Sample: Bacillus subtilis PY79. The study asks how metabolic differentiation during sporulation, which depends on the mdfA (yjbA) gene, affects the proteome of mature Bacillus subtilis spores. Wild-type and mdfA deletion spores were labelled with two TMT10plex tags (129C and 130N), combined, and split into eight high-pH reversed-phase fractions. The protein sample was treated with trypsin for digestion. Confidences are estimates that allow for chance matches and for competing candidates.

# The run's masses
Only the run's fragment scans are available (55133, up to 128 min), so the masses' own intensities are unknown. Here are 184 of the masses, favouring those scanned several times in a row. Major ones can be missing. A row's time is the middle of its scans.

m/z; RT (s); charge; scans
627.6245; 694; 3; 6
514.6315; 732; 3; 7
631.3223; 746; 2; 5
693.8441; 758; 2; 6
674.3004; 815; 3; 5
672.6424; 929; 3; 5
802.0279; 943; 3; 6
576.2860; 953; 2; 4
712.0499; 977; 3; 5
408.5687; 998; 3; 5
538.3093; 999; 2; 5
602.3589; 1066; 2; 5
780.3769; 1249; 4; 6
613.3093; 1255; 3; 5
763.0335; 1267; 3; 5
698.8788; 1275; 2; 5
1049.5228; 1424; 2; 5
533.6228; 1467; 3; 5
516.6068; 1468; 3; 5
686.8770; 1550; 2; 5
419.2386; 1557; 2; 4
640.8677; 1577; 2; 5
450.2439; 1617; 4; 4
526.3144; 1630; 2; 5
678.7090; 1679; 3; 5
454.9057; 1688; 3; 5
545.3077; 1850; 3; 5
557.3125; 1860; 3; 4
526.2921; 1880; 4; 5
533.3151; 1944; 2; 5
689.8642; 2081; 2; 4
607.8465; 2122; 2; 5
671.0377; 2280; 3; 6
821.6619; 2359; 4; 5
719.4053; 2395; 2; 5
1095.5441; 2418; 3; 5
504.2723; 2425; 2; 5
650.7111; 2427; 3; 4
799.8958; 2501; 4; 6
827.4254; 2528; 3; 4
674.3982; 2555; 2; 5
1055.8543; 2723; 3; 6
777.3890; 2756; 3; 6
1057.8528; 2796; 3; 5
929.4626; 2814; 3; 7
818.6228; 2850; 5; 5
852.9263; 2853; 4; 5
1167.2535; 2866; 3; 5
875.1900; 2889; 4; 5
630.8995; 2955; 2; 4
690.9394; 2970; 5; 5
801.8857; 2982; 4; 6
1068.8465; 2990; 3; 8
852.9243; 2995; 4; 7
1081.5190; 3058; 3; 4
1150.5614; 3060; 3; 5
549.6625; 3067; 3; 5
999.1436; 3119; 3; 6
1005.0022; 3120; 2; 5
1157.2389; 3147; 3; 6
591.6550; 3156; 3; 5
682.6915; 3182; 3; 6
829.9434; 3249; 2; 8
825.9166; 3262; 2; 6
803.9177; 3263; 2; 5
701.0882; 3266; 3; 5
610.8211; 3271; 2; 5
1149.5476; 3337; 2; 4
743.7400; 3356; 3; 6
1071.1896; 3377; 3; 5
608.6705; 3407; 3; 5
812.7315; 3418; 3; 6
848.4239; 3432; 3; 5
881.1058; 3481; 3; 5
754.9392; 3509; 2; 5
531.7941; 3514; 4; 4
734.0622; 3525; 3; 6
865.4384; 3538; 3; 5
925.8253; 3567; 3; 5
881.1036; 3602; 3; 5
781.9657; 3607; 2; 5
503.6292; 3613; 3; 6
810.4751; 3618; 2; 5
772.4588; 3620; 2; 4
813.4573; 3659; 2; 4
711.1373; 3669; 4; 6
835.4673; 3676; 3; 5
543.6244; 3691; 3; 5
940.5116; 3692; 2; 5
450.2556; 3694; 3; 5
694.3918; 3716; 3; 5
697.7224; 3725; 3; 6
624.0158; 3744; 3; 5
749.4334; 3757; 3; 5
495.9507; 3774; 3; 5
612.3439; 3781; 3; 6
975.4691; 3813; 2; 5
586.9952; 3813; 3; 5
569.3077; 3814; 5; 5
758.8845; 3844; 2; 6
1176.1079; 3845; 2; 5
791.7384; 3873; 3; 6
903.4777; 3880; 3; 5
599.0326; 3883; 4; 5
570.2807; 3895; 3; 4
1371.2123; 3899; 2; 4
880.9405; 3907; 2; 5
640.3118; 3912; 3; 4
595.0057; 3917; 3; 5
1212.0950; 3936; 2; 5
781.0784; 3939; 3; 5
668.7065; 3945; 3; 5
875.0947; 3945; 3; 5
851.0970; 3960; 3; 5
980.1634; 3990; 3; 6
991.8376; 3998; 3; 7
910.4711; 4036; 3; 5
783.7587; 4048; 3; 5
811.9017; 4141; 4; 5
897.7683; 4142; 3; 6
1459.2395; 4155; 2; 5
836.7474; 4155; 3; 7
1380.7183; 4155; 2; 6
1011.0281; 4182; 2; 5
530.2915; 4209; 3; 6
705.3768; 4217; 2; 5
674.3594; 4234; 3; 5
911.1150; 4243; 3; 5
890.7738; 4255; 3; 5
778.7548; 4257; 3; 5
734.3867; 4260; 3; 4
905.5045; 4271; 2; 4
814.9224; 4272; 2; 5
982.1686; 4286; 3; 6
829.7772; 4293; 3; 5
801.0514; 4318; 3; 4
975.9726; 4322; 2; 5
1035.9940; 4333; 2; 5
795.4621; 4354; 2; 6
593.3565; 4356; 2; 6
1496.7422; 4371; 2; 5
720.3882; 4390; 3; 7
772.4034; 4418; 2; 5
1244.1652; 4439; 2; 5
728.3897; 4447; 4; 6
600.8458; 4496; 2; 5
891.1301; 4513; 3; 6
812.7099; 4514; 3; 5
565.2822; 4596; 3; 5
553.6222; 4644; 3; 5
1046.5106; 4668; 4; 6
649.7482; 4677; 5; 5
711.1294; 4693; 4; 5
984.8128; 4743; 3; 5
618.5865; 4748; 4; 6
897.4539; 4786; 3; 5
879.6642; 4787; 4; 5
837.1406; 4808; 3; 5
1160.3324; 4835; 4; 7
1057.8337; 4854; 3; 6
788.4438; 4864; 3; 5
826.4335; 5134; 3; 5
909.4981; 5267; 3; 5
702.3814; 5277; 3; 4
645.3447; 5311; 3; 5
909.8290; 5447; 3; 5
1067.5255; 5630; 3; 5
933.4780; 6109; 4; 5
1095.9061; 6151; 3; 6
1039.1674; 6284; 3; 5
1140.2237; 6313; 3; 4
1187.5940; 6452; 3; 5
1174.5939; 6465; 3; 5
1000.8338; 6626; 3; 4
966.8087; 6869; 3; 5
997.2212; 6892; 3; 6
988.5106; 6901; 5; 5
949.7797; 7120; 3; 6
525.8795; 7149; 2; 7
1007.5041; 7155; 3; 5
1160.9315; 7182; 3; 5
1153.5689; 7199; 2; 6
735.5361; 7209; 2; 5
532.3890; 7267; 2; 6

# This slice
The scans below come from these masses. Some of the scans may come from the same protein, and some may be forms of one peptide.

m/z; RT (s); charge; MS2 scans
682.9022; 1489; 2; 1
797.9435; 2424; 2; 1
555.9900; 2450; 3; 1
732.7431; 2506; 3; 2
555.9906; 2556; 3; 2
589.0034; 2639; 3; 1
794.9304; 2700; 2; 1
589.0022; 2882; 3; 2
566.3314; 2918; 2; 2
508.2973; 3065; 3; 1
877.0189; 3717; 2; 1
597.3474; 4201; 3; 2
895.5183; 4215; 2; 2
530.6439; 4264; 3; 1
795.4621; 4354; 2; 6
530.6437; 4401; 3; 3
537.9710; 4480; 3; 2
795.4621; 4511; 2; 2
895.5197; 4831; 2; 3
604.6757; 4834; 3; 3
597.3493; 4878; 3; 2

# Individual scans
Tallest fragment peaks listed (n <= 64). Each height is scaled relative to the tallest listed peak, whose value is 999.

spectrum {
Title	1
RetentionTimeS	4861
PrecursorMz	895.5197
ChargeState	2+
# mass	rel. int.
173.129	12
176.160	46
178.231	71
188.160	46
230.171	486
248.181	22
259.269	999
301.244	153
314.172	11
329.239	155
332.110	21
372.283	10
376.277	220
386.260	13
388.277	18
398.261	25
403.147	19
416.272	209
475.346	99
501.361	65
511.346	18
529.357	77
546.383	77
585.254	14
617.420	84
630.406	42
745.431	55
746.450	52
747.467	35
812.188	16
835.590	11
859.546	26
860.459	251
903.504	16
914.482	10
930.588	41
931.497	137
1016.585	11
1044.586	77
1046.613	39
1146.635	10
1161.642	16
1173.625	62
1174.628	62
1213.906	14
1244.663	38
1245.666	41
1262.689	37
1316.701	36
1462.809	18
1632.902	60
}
Peak assignments: 376.28 = y1 | 475.35 = y2 | 546.38 = y3 | 617.42 = y4 | 859.55 = y6 | 930.59 = y7 | 329.24 = b1 | 416.27 = b2 | 529.36 = b3 | 630.41 = b4 | 745.43 = b5 | 860.46 = b6 | 931.50 = b7 | 1044.59 = b8 | 1173.63 = b9 | 1244.66 = b10 | 398.26 = b2-H2O | 511.35 = b3-H2O | 301.24 = a1 | 388.28 = a2 | 501.36 = a3 | 903.50 = a7 | 1016.59 = a8 | 314.17 = internal AIE | 332.11 = internal TDD | 403.15 = internal TDDA | 230.17 = cleaved tag | 1174.63 = b9 M+1 | 1245.67 = b10 M+1
Candidates:
* [TMT6plex]-VSITDDAIEAAVK[TMT6plex] (almost certain)

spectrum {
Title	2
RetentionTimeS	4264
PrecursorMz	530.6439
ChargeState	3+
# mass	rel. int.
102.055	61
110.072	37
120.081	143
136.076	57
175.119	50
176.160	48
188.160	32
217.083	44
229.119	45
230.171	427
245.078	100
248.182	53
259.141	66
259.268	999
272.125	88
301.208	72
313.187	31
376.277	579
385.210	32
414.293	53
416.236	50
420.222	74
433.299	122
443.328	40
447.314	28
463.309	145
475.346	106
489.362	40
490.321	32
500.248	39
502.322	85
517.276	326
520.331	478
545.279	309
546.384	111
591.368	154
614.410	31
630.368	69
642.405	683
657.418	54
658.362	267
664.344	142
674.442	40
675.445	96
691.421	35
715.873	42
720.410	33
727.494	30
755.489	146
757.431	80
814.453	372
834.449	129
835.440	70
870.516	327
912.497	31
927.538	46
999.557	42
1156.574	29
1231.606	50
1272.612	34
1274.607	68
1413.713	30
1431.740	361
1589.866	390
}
Peak assignments: 376.28 = y1 | 463.31 = y2 | 520.33 = y3 | 591.37 = y4 | 720.41 = y5 | 835.44 = y6 | 301.21 = b1 | 414.29 = b2 | 642.41 = b4 | 755.49 = b5 | 870.52 = b6 | 999.56 = b7 | 502.32 = y3-H2O | 614.41 = a4 | 727.49 = a5 | 102.06 = imm. E | 230.17 = cleaved tag
Candidates:
* [TMT6plex]-AIDLIDEAGSK[TMT6plex] (more likely than not)
* [TMT6plex]-AIDLLDEAGSK[TMT6plex] (less likely)
The I/L forms fit the peaks equally well.
Probable co-eluting peptide: [TMT6plex]-EGEIVGIFPSGTR/3 at m/z 530.96, with 175.12 = y1 | 416.24 = b2 | 420.22 = y4 | 517.28 = y5 | 545.28 = b3 | 658.36 = b4 | 664.34 = y6 | 757.43 = b5 | 814.45 = b6 | 834.45 = y8 | 927.54 = b7

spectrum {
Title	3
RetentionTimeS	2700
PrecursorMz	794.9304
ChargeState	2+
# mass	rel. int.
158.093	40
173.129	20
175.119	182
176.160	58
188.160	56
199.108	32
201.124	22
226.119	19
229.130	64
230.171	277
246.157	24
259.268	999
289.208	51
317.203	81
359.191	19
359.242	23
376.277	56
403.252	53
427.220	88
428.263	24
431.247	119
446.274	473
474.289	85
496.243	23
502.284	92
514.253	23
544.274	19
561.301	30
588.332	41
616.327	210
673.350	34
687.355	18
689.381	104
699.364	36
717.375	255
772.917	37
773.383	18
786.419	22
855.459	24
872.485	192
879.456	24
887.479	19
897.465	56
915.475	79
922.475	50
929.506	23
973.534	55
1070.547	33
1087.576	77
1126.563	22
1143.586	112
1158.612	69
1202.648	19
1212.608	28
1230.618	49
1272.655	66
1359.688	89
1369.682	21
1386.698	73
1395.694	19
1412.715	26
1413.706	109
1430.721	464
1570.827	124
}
Peak assignments: 175.12 = y1 | 246.16 = y2 | 359.24 = y3 | 446.27 = y4 | 561.30 = y5 | 872.49 = y8 | 973.53 = y9 | 1087.58 = y10 | 1158.61 = y11 | 1272.66 = y12 | 317.20 = b1 | 431.25 = b2 | 502.28 = b3 | 616.33 = b4 | 717.38 = b5 | 915.48 = b7 | 1143.59 = b9 | 1230.62 = b10 | 158.09 = y1-NH3 | 229.13 = y2-NH3 | 428.26 = y4-H2O | 544.27 = y5-NH3 | 855.46 = y8-NH3 | 1070.55 = y10-NH3 | 699.36 = b5-H2O | 897.47 = b7-H2O | 1126.56 = b9-NH3 | 1212.61 = b10-H2O | 289.21 = a1 | 403.25 = a2 | 474.29 = a3 | 588.33 = a4 | 689.38 = a5 | 887.48 = a7 | 786.42 = prec-NH3²⁺ | 173.13 = internal SL-CO | 199.11 = internal TP | 201.12 = internal SL | 427.22 = internal PTLD | 514.25 = internal PTLDS | 230.17 = cleaved tag
Candidates:
* [TMT6plex]-SNANTPTLDSLAR (almost certain)

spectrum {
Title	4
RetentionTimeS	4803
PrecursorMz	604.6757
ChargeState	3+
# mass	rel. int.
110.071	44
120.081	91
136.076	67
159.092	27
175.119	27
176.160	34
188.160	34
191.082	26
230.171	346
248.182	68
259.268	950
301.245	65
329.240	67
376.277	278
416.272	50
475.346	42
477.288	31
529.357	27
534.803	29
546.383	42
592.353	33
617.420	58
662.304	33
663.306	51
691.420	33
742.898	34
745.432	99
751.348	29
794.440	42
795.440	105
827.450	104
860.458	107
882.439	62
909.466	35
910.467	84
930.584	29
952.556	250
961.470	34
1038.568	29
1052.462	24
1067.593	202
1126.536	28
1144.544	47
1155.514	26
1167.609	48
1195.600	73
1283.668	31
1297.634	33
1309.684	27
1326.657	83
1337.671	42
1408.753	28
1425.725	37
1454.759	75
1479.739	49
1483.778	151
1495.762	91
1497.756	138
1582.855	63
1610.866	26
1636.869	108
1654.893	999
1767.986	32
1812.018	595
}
Compared with scan 1, this peptide measures about 21.98 Da heavier. Recurring here: scan 1's b2, b3, b5, b6, y1, y2, y3 and y4. Shifted by that mass: scan 1's b9 to 1195.60.
Peak assignments: 376.28 = y1 | 475.35 = y2 | 546.38 = y3 | 617.42 = y4 | 1067.59 = y8 | 1283.67 = y10 | 1483.78 = y12 | 329.24 = b1 | 416.27 = b2 | 529.36 = b3 | 745.43 = b5 | 860.46 = b6 | 1195.60 = b9 | 1337.67 = b11 | 301.25 = a1 | 1167.61 = a9 | 1309.68 = a11 | 1812.02 = prec | 230.17 = cleaved tag
Candidates:
* [TMT6plex]-VSITDDAIEAAVK[TMT6plex] with a sodium ion in place of a proton (+21.982 Da); the site is not settled (highly likely)

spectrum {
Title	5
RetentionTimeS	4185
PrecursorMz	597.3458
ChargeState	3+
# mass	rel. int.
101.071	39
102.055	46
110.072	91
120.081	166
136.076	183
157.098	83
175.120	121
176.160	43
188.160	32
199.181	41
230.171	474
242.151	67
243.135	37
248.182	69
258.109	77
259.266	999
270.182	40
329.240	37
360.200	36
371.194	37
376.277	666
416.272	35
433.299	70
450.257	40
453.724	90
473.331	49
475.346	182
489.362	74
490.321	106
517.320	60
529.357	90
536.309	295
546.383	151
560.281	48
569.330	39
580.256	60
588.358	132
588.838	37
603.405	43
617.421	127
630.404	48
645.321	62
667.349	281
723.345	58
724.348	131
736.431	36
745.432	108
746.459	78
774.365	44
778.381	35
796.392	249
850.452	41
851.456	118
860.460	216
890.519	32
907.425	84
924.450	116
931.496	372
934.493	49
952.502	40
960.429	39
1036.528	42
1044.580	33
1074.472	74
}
Same neutral mass as scan 1, at another charge, but 11 min earlier. Recurring here: that scan's b5, b6, b7, b8, y1, y2, y3 and y4.
Peak assignments: 376.28 = y1 | 475.35 = y2 | 546.38 = y3 | 617.42 = y4 | 746.46 = y5 | 329.24 = b1 | 416.27 = b2 | 529.36 = b3 | 630.40 = b4 | 745.43 = b5 | 860.46 = b6 | 931.50 = b7 | 1044.58 = b8 | 242.15 = internal AAV | 371.19 = internal EAAV | 102.06 = imm. E | 230.17 = cleaved tag
Candidates:
* [TMT6plex]-VSITDDAIEAAVK[TMT6plex] (almost certain)
Probable co-eluting peptide: [TMT6plex]-SSLAFDTIYAEGQR/3 at m/z 596.31, with 175.12 = y1 | 360.20 = y3 | 517.32 = b3 | 560.28 = y5 | 588.36 = b4 | 723.35 = y6 | 850.45 = b6

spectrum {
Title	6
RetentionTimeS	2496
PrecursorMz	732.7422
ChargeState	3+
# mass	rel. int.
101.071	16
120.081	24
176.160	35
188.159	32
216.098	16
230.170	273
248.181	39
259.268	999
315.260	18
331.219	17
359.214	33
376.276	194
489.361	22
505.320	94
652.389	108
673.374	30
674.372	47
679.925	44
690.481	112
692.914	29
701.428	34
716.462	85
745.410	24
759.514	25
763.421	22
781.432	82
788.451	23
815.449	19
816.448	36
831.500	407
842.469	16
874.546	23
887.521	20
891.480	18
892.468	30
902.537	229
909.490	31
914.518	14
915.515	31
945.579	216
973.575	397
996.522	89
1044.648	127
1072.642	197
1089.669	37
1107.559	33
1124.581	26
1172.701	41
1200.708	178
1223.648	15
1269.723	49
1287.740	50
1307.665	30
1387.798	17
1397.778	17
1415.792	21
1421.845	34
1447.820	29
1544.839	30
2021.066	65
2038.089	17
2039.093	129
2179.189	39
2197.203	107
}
Peak assignments: 376.28 = y1 | 505.32 = y2 | 652.39 = y3 | 781.43 = y4 | 909.49 = y5 | 996.52 = y6 | 1124.58 = y7 | 1223.65 = y8 | 359.21 = b1 | 831.50 = b3 | 902.54 = b4 | 973.58 = b5 | 1072.64 = b6 | 1200.71 = b7 | 1287.74 = b8 | 1415.79 = b9 | 1544.84 = b10 | 763.42 = y4-H2O | 891.48 = y5-H2O | 892.47 = y5-NH3 | 1107.56 = y7-NH3 | 1269.72 = b8-H2O | 1397.78 = b9-H2O | 331.22 = a1 | 874.55 = a4 | 945.58 = a5 | 1044.65 = a6 | 1172.70 = a7 | 1387.80 = a9 | 216.10 = internal QS | 101.07 = imm. Q | 120.08 = imm. F | 230.17 = cleaved tag
Candidates:
* [TMT6plex]-EK[TMT6plex]DAAVQSQEFEK[TMT6plex] (almost certain)

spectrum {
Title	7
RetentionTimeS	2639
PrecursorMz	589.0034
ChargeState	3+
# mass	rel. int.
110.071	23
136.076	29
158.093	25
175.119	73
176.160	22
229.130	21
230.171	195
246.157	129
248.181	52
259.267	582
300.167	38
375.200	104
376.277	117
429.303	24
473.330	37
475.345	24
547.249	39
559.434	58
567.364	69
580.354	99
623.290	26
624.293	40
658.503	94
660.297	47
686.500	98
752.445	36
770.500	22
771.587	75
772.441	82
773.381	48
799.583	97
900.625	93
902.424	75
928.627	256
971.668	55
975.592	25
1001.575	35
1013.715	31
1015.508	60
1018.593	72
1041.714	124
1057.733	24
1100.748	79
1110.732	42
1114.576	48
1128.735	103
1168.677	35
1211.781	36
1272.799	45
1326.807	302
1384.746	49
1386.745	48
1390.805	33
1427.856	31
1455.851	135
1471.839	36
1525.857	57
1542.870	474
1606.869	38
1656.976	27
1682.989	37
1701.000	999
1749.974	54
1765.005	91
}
Peak assignments: 175.12 = y1 | 246.16 = y2 | 375.20 = y3 | 686.50 = b2 | 799.58 = b3 | 928.63 = b4 | 1041.71 = b5 | 1128.74 = b6 | 1390.81 = b8 | 158.09 = y1-NH3 | 229.13 = y2-NH3 | 660.30 = y6-CH4SO | 773.38 = y7-CH4SO | 902.42 = y8-CH4SO | 1015.51 = y9-CH4SO | 1114.58 = y10-CH4SO | 1110.73 = b6-H2O | 1211.78 = b7-CH4SO | 1326.81 = b8-CH4SO | 1455.85 = b9-CH4SO | 559.43 = a1 | 658.50 = a2 | 771.59 = a3 | 900.63 = a4 | 1013.72 = a5 | 1100.75 = a6 | 1765.01 = prec | 230.17 = cleaved tag
Candidates:
* [TMT6plex]-K[TMT6plex]VIELSM[Oxidation]DEAR (almost certain)

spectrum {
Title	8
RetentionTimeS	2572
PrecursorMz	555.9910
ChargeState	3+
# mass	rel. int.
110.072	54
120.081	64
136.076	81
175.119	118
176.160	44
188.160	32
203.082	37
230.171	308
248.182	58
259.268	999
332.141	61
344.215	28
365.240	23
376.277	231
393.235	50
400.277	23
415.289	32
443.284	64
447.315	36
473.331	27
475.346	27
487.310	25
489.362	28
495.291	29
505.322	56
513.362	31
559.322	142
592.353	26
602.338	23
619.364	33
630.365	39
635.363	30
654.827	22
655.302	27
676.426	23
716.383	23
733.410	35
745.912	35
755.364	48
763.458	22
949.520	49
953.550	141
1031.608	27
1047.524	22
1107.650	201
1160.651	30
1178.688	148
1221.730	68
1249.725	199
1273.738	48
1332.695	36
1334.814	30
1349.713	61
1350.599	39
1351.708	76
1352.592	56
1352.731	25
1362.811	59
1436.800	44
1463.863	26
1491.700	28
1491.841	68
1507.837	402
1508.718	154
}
Peak assignments: 175.12 = y1 | 559.32 = y5 | 1031.61 = y7 | 1160.65 = y8 | 1273.74 = y9 | 393.24 = b1 | 635.36 = b3 | 1107.65 = b5 | 1178.69 = b6 | 1249.73 = b7 | 1362.81 = b8 | 1491.84 = b9 | 365.24 = a1 | 1221.73 = a7 | 1334.81 = a8 | 1463.86 = a9 | 602.34 = internal EK[TMT6plex]D | 136.08 = imm. Y | 230.17 = cleaved tag
Candidates:
* [TMT6plex]-YIEK[TMT6plex]DAALER (almost certain)

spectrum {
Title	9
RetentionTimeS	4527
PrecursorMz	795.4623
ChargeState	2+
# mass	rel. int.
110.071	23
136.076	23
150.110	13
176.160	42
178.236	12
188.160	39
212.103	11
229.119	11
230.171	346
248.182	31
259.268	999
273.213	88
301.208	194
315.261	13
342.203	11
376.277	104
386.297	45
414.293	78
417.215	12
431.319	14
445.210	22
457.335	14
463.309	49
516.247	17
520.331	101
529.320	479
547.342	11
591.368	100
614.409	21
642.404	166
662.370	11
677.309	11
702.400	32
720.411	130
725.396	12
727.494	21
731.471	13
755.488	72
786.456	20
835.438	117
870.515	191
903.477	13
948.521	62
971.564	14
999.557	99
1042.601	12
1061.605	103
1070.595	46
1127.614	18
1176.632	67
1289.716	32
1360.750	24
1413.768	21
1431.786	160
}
Peak assignments: 376.28 = y1 | 463.31 = y2 | 520.33 = y3 | 591.37 = y4 | 720.41 = y5 | 835.44 = y6 | 948.52 = y7 | 1061.61 = y8 | 1176.63 = y9 | 1289.72 = y10 | 301.21 = b1 | 414.29 = b2 | 529.32 = b3 | 642.40 = b4 | 755.49 = b5 | 870.52 = b6 | 999.56 = b7 | 1070.60 = b8 | 1127.61 = b9 | 702.40 = y5-H2O | 273.21 = a1 | 386.30 = a2 | 614.41 = a4 | 727.49 = a5 | 971.56 = a7 | 1042.60 = a8 | 786.46 = prec-H2O²⁺ | 229.12 = internal ID | 342.20 = internal IDL | 230.17 = cleaved tag
Candidates:
* [TMT6plex]-AIDLIDEAGSK[TMT6plex] (more likely than not)
* [TMT6plex]-AIDLLDEAGSK[TMT6plex] (less likely)
The I/L forms fit the peaks equally well.

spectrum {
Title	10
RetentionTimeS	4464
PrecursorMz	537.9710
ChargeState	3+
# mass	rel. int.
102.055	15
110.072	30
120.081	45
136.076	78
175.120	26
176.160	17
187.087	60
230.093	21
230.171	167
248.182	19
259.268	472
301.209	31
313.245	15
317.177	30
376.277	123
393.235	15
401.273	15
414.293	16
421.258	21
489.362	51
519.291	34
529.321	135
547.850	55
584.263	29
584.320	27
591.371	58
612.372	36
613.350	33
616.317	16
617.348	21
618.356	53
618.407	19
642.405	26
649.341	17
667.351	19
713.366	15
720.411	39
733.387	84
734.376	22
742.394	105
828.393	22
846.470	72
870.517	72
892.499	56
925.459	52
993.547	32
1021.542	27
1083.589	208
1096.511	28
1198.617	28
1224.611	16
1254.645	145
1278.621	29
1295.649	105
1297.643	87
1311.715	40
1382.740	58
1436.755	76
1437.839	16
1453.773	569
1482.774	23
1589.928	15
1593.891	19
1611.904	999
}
Peak assignments: 376.28 = y1 | 591.37 = y4 | 742.39 = y5 | 1083.59 = y8 | 1198.62 = y9 | 301.21 = b1 | 414.29 = b2 | 529.32 = b3 | 642.41 = b4 | 870.52 = b6 | 1021.54 = b7 | 993.55 = a7 | 1611.90 = prec | 230.17 = cleaved tag
Candidates:
* [TMT6plex]-AIDLIDEAGSK[TMT6plex], carrying a sodium ion in place of a proton (+21.982 Da) at an undetermined site (more likely than not)
* [TMT6plex]-AIDLLDEAGSK[TMT6plex] plus a sodium ion in place of a proton (+21.982 Da), site not determined (less likely)
The I/L forms fit the peaks equally well.

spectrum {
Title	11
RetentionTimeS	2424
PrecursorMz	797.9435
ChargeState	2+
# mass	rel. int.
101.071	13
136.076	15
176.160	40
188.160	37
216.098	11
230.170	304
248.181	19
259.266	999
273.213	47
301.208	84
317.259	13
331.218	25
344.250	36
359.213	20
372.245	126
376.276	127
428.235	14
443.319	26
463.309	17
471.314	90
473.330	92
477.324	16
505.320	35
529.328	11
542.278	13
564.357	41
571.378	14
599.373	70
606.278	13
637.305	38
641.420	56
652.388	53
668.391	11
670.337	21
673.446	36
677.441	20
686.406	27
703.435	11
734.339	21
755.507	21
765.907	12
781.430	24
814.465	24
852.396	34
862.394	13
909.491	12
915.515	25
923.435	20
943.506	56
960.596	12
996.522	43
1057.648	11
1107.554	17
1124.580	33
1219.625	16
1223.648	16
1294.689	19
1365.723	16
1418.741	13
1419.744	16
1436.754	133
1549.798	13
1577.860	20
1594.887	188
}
Compared with scan 6, the neutral mass is about 601.33 Da lighter. Recurring here: that scan's y1, y2, y3, y4, y5, y6, y7 and y8. Shifted by that mass: that scan's b4 to 301.21 (b1 here), b5 to 372.25 (b2 here), b6 to 471.31 (b3 here), b7 to 599.37 (b4 here), b8 to 686.41 (b5 here).
Peak assignments: 376.28 = y1 | 505.32 = y2 | 652.39 = y3 | 781.43 = y4 | 909.49 = y5 | 996.52 = y6 | 1124.58 = y7 | 1223.65 = y8 | 1294.69 = y9 | 301.21 = b1 | 372.25 = b2 | 471.31 = b3 | 599.37 = b4 | 686.41 = b5 | 814.47 = b6 | 943.51 = b7 | 1219.63 = b9 | 1107.55 = y7-NH3 | 668.39 = b5-H2O | 273.21 = a1 | 344.25 = a2 | 443.32 = a3 | 571.38 = a4 | 915.52 = a7 | 1594.89 = prec | 101.07 = imm. Q | 230.17 = cleaved tag
Candidates:
* [TMT6plex]-AAVQSQEFEK[TMT6plex] (almost certain)

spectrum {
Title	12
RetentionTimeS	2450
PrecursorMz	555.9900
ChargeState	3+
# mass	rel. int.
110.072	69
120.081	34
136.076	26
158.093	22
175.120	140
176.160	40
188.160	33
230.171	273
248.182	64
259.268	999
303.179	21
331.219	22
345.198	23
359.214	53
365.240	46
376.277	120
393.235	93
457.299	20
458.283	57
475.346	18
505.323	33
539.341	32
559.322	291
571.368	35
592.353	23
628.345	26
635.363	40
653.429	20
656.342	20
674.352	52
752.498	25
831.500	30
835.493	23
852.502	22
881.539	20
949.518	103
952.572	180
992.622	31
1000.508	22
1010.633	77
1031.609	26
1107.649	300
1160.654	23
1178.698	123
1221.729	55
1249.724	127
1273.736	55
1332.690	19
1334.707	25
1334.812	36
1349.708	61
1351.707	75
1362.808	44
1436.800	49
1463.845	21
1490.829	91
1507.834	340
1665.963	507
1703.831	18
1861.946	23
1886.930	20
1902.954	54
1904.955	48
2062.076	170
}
Same precursor as scan 8, but 2 min earlier. Recurring here: that scan's b6, b7, b8, y1, y5, y7, y8 and y9.
Peak assignments: 175.12 = y1 | 559.32 = y5 | 674.35 = y6 | 1031.61 = y7 | 1160.65 = y8 | 1273.74 = y9 | 393.24 = b1 | 635.36 = b3 | 992.62 = b4 | 1107.65 = b5 | 1178.70 = b6 | 1249.72 = b7 | 1362.81 = b8 | 158.09 = y1-NH3 | 656.34 = y6-H2O | 365.24 = a1 | 1221.73 = a7 | 1334.81 = a8 | 1665.96 = prec | 136.08 = imm. Y | 230.17 = cleaved tag
Candidates:
* [TMT6plex]-YIEK[TMT6plex]DAALER (almost certain)

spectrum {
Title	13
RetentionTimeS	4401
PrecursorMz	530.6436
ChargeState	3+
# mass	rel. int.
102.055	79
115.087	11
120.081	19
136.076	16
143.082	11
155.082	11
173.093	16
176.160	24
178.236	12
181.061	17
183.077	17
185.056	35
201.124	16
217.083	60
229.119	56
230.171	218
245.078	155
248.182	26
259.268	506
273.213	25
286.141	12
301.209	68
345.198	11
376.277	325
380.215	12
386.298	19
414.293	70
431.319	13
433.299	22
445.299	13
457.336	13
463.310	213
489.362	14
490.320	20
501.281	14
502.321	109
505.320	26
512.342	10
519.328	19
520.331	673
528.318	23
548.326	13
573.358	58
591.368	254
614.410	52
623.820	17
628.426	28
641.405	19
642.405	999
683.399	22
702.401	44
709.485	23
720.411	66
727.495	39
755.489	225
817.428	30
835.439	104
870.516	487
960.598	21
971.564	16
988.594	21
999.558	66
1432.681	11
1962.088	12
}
Peak assignments: 376.28 = y1 | 463.31 = y2 | 520.33 = y3 | 591.37 = y4 | 720.41 = y5 | 835.44 = y6 | 301.21 = b1 | 414.29 = b2 | 642.41 = b4 | 755.49 = b5 | 870.52 = b6 | 999.56 = b7 | 445.30 = y2-H2O | 502.32 = y3-H2O | 573.36 = y4-H2O | 702.40 = y5-H2O | 817.43 = y6-H2O | 273.21 = a1 | 386.30 = a2 | 614.41 = a4 | 727.50 = a5 | 971.56 = a7 | 201.12 = internal ID-CO | 217.08 = internal DE-CO | 229.12 = internal ID | 245.08 = internal DE | 102.06 = imm. E | 230.17 = cleaved tag
Candidates:
* [TMT6plex]-AIDLIDEAGSK[TMT6plex] (more likely than not)
* [TMT6plex]-AIDLLDEAGSK[TMT6plex] (less likely)
The I/L forms fit the peaks equally well.

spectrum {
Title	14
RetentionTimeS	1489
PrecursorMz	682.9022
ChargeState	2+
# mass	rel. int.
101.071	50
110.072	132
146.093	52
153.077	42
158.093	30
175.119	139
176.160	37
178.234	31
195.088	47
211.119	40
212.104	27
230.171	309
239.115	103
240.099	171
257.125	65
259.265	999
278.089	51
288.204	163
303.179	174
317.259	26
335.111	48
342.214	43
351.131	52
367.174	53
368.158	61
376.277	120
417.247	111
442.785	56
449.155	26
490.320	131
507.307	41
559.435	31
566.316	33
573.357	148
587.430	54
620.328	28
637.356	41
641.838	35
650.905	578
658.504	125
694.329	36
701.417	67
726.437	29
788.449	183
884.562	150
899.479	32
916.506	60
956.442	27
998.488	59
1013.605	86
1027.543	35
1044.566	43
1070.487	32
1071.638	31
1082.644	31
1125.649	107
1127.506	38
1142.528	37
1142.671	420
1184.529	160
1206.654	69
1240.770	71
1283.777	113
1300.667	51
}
Peak assignments: 175.12 = y1 | 288.20 = y2 | 417.25 = y3 | 587.43 = b1 | 158.09 = y1-NH3 | 884.56 = b4-CH4SO | 1013.61 = b5-CH4SO | 559.44 = a1 | 658.50 = a2 | 650.91 = prec-CH4SO²⁺ | 230.17 = cleaved tag
Candidates:
* [TMT6plex]-K[TMT6plex]VM[Oxidation]DEIR (highly likely)

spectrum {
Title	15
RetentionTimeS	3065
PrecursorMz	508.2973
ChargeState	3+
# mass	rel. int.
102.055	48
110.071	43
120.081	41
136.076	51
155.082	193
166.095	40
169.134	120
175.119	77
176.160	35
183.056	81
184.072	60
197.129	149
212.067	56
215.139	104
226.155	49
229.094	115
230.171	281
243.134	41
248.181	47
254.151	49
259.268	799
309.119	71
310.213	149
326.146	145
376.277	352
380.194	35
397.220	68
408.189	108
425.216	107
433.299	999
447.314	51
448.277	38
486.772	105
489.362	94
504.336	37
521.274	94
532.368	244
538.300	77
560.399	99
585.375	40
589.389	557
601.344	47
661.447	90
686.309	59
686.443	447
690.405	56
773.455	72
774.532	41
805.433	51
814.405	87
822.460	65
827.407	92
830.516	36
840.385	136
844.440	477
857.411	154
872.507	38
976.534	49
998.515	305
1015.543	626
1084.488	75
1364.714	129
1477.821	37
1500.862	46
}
Peak assignments: 376.28 = y1 | 433.30 = y2 | 532.37 = y3 | 589.39 = y4 | 686.44 = y5 | 872.51 = y7 | 229.09 = b2 | 326.15 = b3 | 425.22 = b4 | 538.30 = b5 | 212.07 = b2-NH3 | 309.12 = b3-NH3 | 408.19 = b4-NH3 | 521.27 = b5-NH3 | 397.22 = a4 | 254.15 = internal PGV | 310.21 = internal PVL | 102.06 = imm. E | 230.17 = cleaved tag
Candidates:
* NNPVLIGEPGVGK[TMT6plex] (almost certain)

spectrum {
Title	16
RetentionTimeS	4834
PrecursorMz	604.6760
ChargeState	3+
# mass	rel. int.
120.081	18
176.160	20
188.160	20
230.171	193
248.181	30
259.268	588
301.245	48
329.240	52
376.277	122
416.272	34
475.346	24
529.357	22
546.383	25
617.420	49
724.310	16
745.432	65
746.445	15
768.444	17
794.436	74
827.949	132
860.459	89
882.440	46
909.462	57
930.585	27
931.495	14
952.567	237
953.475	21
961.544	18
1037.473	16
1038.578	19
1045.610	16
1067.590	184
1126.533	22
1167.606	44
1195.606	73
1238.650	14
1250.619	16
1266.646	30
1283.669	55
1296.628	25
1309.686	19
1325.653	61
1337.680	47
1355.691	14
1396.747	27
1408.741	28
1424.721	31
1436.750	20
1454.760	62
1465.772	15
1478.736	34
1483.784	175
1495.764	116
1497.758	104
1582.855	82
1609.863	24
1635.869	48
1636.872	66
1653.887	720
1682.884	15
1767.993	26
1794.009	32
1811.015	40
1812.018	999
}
The same precursor as scan 4. Shared peaks include scan 4's b11, y1, y2, y3, y4, y8, y10 and y12.
Peak assignments: 376.28 = y1 | 475.35 = y2 | 546.38 = y3 | 617.42 = y4 | 768.44 = y5 | 952.57 = y7 | 1067.59 = y8 | 1283.67 = y10 | 1396.75 = y11 | 1483.78 = y12 | 329.24 = b1 | 416.27 = b2 | 529.36 = b3 | 745.43 = b5 | 860.46 = b6 | 931.50 = b7 | 1195.61 = b9 | 1266.65 = b10 | 1337.68 = b11 | 1436.75 = b12 | 1465.77 = y12-H2O | 301.25 = a1 | 1167.61 = a9 | 1238.65 = a10 | 1309.69 = a11 | 1812.02 = prec | 230.17 = cleaved tag
Candidates:
* [TMT6plex]-VSITDDAIEAAVK[TMT6plex], carrying a sodium ion in place of a proton (+21.982 Da) at an undetermined site (highly likely)

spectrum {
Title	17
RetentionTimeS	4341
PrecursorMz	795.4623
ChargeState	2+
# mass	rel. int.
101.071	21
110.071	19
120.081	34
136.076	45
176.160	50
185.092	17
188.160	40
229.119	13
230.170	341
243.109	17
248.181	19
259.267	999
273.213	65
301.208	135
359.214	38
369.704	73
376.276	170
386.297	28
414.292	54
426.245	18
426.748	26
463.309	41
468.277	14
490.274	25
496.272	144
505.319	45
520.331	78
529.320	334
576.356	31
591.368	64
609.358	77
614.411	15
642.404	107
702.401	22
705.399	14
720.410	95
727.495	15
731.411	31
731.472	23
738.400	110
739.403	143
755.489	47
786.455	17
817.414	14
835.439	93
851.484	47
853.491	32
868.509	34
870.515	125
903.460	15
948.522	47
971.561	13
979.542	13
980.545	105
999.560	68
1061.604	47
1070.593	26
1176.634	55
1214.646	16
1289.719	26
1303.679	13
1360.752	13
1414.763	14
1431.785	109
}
Peak assignments: 376.28 = y1 | 463.31 = y2 | 520.33 = y3 | 591.37 = y4 | 720.41 = y5 | 835.44 = y6 | 948.52 = y7 | 1061.60 = y8 | 1176.63 = y9 | 1289.72 = y10 | 301.21 = b1 | 414.29 = b2 | 529.32 = b3 | 642.40 = b4 | 755.49 = b5 | 870.52 = b6 | 999.56 = b7 | 1070.59 = b8 | 1214.65 = b10 | 702.40 = y5-H2O | 273.21 = a1 | 386.30 = a2 | 614.41 = a4 | 727.50 = a5 | 971.56 = a7 | 786.46 = prec-H2O²⁺ | 230.17 = cleaved tag
Candidates:
* [TMT6plex]-AIDLIDEAGSK[TMT6plex] (more likely than not)
* [TMT6plex]-AIDLLDEAGSK[TMT6plex] (less likely)
The I/L forms fit the peaks equally well.

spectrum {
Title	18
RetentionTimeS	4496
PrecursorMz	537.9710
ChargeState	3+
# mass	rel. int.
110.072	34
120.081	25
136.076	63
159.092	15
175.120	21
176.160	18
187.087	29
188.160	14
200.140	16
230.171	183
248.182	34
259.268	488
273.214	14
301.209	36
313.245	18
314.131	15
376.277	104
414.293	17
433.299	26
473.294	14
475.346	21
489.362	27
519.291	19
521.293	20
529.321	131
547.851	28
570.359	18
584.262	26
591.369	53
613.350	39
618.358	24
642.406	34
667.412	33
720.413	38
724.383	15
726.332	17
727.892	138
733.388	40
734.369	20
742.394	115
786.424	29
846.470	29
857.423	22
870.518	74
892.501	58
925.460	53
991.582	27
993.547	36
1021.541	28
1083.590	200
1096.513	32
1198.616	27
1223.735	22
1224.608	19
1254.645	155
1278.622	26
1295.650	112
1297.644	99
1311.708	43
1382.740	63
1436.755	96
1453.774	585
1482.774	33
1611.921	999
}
Peak assignments: 376.28 = y1 | 591.37 = y4 | 742.39 = y5 | 857.42 = y6 | 1083.59 = y8 | 1198.62 = y9 | 1311.71 = y10 | 301.21 = b1 | 414.29 = b2 | 529.32 = b3 | 642.41 = b4 | 870.52 = b6 | 1021.54 = b7 | 724.38 = y5-H2O | 273.21 = a1 | 993.55 = a7 | 230.17 = cleaved tag
Candidates:
* [TMT6plex]-AIDLIDEAGSK[TMT6plex] + a sodium ion in place of a proton (+21.982 Da) (site open) (more likely than not)
* [TMT6plex]-AIDLLDEAGSK[TMT6plex] and a sodium ion in place of a proton (+21.982 Da), position not fixed by the fragments (less likely)
The I/L forms fit the peaks equally well.

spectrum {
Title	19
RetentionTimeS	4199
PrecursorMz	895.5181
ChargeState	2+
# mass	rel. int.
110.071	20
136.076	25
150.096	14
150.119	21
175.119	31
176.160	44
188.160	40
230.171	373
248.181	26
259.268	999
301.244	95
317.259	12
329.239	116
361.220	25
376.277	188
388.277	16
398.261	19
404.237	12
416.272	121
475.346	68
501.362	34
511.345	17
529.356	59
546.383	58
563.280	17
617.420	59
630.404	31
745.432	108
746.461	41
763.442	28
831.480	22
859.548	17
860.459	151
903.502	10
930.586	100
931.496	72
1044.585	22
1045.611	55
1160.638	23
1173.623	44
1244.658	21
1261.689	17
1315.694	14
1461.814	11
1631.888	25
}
Same precursor as scan 1, but 11 min earlier. The peaks in common include scan 1's b9, b10, y1, y2, y3, y4, y6 and y7.
Peak assignments: 376.28 = y1 | 475.35 = y2 | 546.38 = y3 | 617.42 = y4 | 746.46 = y5 | 859.55 = y6 | 930.59 = y7 | 1045.61 = y8 | 1160.64 = y9 | 1261.69 = y10 | 1461.81 = y12 | 329.24 = b1 | 416.27 = b2 | 529.36 = b3 | 630.40 = b4 | 745.43 = b5 | 860.46 = b6 | 931.50 = b7 | 1044.59 = b8 | 1173.62 = b9 | 1244.66 = b10 | 1315.69 = b11 | 398.26 = b2-H2O | 511.35 = b3-H2O | 301.24 = a1 | 388.28 = a2 | 501.36 = a3 | 903.50 = a7 | 230.17 = cleaved tag
Candidates:
* [TMT6plex]-VSITDDAIEAAVK[TMT6plex] (almost certain)

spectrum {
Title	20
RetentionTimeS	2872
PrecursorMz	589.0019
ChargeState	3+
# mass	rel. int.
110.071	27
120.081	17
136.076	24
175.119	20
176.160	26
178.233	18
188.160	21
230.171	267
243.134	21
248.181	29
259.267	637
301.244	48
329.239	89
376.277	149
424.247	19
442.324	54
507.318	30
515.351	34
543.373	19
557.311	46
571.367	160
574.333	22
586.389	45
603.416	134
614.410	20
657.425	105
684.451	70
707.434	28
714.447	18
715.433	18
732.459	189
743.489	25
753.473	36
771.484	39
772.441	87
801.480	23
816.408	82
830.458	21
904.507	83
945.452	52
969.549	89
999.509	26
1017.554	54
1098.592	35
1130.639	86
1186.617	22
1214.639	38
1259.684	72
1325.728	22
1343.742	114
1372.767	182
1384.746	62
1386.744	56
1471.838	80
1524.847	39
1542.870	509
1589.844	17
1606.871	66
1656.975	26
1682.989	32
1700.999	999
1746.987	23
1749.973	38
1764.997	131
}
Peak assignments: 376.28 = y1 | 603.42 = y3 | 732.46 = y4 | 424.25 = y5²⁺ | 329.24 = b1 | 442.32 = b2 | 571.37 = b3 | 684.45 = b4 | 771.48 = b5 | 515.35 = y2-NH3 | 586.39 = y3-NH3 | 714.45 = y4-H2O | 715.43 = y4-NH3 | 830.46 = y5-NH3 | 1017.55 = y7-CH4SO | 1130.64 = y8-CH4SO | 1259.68 = y9-CH4SO | 1372.77 = y10-CH4SO | 753.47 = b5-H2O | 969.55 = b7-CH4SO | 1098.59 = b8-CH4SO | 1325.73 = b10-CH4SO | 301.24 = a1 | 543.37 = a3 | 743.49 = a5 | 1765.00 = prec | 230.17 = cleaved tag
Candidates:
* [TMT6plex]-VIELSM[Oxidation]DEARK[TMT6plex] (almost certain)

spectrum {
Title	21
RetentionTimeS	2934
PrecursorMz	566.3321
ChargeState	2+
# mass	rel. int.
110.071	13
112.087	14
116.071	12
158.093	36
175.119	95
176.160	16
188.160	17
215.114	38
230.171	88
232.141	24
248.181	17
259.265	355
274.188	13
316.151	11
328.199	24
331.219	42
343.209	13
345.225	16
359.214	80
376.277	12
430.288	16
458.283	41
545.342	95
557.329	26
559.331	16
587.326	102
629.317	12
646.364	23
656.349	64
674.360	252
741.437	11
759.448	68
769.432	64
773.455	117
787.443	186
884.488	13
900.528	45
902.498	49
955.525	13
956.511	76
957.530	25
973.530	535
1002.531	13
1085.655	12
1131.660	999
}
Peak assignments: 175.12 = y1 | 232.14 = y2 | 345.23 = y3 | 545.34 = y5 | 773.46 = y7 | 359.21 = b1 | 458.28 = b2 | 587.33 = b3 | 674.36 = b4 | 787.44 = b5 | 900.53 = b6 | 158.09 = y1-NH3 | 215.11 = y2-NH3 | 328.20 = y3-NH3 | 656.35 = b4-H2O | 769.43 = b5-H2O | 331.22 = a1 | 430.29 = a2 | 559.33 = a3 | 646.36 = a4 | 759.45 = a5 | 557.33 = prec-H2O²⁺ | 1131.66 = prec | 316.15 = internal VES | 112.09 = imm. R-NH3 | 230.17 = cleaved tag
Candidates:
* [TMT6plex]-EVESLIGR (almost certain)

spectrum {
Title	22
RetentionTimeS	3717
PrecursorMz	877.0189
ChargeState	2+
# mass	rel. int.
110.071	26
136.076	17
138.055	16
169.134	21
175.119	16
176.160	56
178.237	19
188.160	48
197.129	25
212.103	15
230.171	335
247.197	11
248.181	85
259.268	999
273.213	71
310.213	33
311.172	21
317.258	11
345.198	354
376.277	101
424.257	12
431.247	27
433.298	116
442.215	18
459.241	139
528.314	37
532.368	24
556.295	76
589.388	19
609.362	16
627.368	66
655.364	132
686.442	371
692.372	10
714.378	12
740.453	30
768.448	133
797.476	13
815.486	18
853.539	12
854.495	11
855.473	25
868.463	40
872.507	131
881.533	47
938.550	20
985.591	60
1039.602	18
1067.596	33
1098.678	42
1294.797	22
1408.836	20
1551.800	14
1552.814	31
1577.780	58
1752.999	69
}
Compared with scan 15, the neutral mass is about 230.15 Da heavier. Recurring here: that scan's y1, y2, y3, y4, y5 and y7. Shifted by that mass: that scan's b2 to 459.24, b3 to 556.30, b4 to 655.36, b5 to 768.45.
Peak assignments: 376.28 = y1 | 433.30 = y2 | 532.37 = y3 | 589.39 = y4 | 686.44 = y5 | 815.49 = y6 | 872.51 = y7 | 985.59 = y8 | 1098.68 = y9 | 1294.80 = y11 | 1408.84 = y12 | 345.20 = b1 | 459.24 = b2 | 556.30 = b3 | 655.36 = b4 | 768.45 = b5 | 881.53 = b6 | 938.55 = b7 | 1067.60 = b8 | 797.48 = y6-H2O | 854.50 = y7-H2O | 855.47 = y7-NH3 | 442.22 = b2-NH3 | 431.25 = a2 | 627.37 = a4 | 740.45 = a5 | 853.54 = a6 | 1039.60 = a8 | 169.13 = internal PV-CO | 197.13 = internal PV | 212.10 = internal NP | 310.21 = internal PVL | 311.17 = internal NPV | 424.26 = internal NPVL | 609.36 = internal PVLIGE | 230.17 = cleaved tag
Candidates:
* [TMT6plex]-N[Deamidated]NPVLIGEPGVGK[TMT6plex] (almost certain)

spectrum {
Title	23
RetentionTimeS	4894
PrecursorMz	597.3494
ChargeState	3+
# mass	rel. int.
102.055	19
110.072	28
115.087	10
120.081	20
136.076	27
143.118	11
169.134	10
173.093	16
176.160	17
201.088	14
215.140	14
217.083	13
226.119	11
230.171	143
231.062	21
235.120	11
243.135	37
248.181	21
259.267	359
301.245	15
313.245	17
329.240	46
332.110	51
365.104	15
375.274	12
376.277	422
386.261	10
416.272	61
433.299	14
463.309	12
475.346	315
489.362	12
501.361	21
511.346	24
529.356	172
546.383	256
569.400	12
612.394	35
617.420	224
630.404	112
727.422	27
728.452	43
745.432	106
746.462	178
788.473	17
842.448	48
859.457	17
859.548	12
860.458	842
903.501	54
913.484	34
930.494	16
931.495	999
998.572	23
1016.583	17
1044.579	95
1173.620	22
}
The same neutral mass as scan 1, in a different charge state. The peaks in common include that scan's b7, b8, b9, y1, y2, y3, y4 and y6.
Peak assignments: 376.28 = y1 | 475.35 = y2 | 546.38 = y3 | 617.42 = y4 | 746.46 = y5 | 859.55 = y6 | 329.24 = b1 | 416.27 = b2 | 529.36 = b3 | 630.40 = b4 | 745.43 = b5 | 860.46 = b6 | 931.50 = b7 | 1044.58 = b8 | 1173.62 = b9 | 728.45 = y5-H2O | 511.35 = b3-H2O | 612.39 = b4-H2O | 727.42 = b5-H2O | 842.45 = b6-H2O | 913.48 = b7-H2O | 301.25 = a1 | 501.36 = a3 | 903.50 = a7 | 1016.58 = a8 | 173.09 = internal EA-CO | 201.09 = internal EA | 215.14 = internal IT | 217.08 = internal TD | 231.06 = internal DD | 243.14 = internal IE | 332.11 = internal TDD | 102.06 = imm. E | 230.17 = cleaved tag
Candidates:
* [TMT6plex]-VSITDDAIEAAVK[TMT6plex] (almost certain)

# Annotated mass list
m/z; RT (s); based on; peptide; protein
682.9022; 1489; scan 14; [TMT6plex]-K[TMT6plex]VM[Oxidation]DEIR; clpC
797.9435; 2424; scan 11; [TMT6plex]-AAVQSQEFEK[TMT6plex]; clpC
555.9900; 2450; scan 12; [TMT6plex]-YIEK[TMT6plex]DAALER; clpC
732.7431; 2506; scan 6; [TMT6plex]-EK[TMT6plex]DAAVQSQEFEK[TMT6plex]; clpC
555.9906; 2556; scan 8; [TMT6plex]-YIEK[TMT6plex]DAALER; clpC
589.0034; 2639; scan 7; [TMT6plex]-K[TMT6plex]VIELSM[Oxidation]DEAR; clpC
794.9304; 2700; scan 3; [TMT6plex]-SNANTPTLDSLAR; clpC
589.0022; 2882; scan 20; [TMT6plex]-VIELSM[Oxidation]DEARK[TMT6plex]; clpC
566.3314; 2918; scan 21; [TMT6plex]-EVESLIGR; clpC
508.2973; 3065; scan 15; NNPVLIGEPGVGK[TMT6plex]; clpC (or a close relative)
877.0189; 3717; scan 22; [TMT6plex]-N[Deamidated]NPVLIGEPGVGK[TMT6plex]; clpC (or a close relative)
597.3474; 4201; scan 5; [TMT6plex]-VSITDDAIEAAVK[TMT6plex]; clpC
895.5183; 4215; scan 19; [TMT6plex]-VSITDDAIEAAVK[TMT6plex]; clpC
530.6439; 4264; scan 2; [TMT6plex]-AIDLIDEAGSK[TMT6plex] (I or L uncertain); clpC (or a close relative)
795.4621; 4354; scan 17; [TMT6plex]-AIDLIDEAGSK[TMT6plex] (I or L uncertain); clpC (or a close relative)
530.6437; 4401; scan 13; [TMT6plex]-AIDLIDEAGSK[TMT6plex] (I or L uncertain); clpC (or a close relative)
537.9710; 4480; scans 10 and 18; [TMT6plex]-AIDLIDEAGSK[TMT6plex] with a sodium ion in place of a proton (+21.982 Da); the site is not settled (I or L uncertain); clpC (or a close relative)
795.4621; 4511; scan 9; [TMT6plex]-AIDLIDEAGSK[TMT6plex] (I or L uncertain); clpC (or a close relative)
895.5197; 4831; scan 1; [TMT6plex]-VSITDDAIEAAVK[TMT6plex]; clpC
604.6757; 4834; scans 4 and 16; [TMT6plex]-VSITDDAIEAAVK[TMT6plex], carrying a sodium ion in place of a proton (+21.982 Da) at an undetermined site; clpC
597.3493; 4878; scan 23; [TMT6plex]-VSITDDAIEAAVK[TMT6plex]; clpC

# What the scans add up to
- Scans 1, 2, 3, 4, 5, 6, 7, 8, 9, 10, 11, 12, 13, 14, 15, 16, 17, 18, 19, 20, 21, 22 and 23: 11 peptides of Negative regulator of genetic competence ClpC/MecB (clpC, P37571). These scans cover residues 63-70, 86-97, 156-168, 202-214, 263-269, 323-332, 364-376, 391-401 and 426-438 of its 810 residues. 2 of the peptides could also come from a close relative.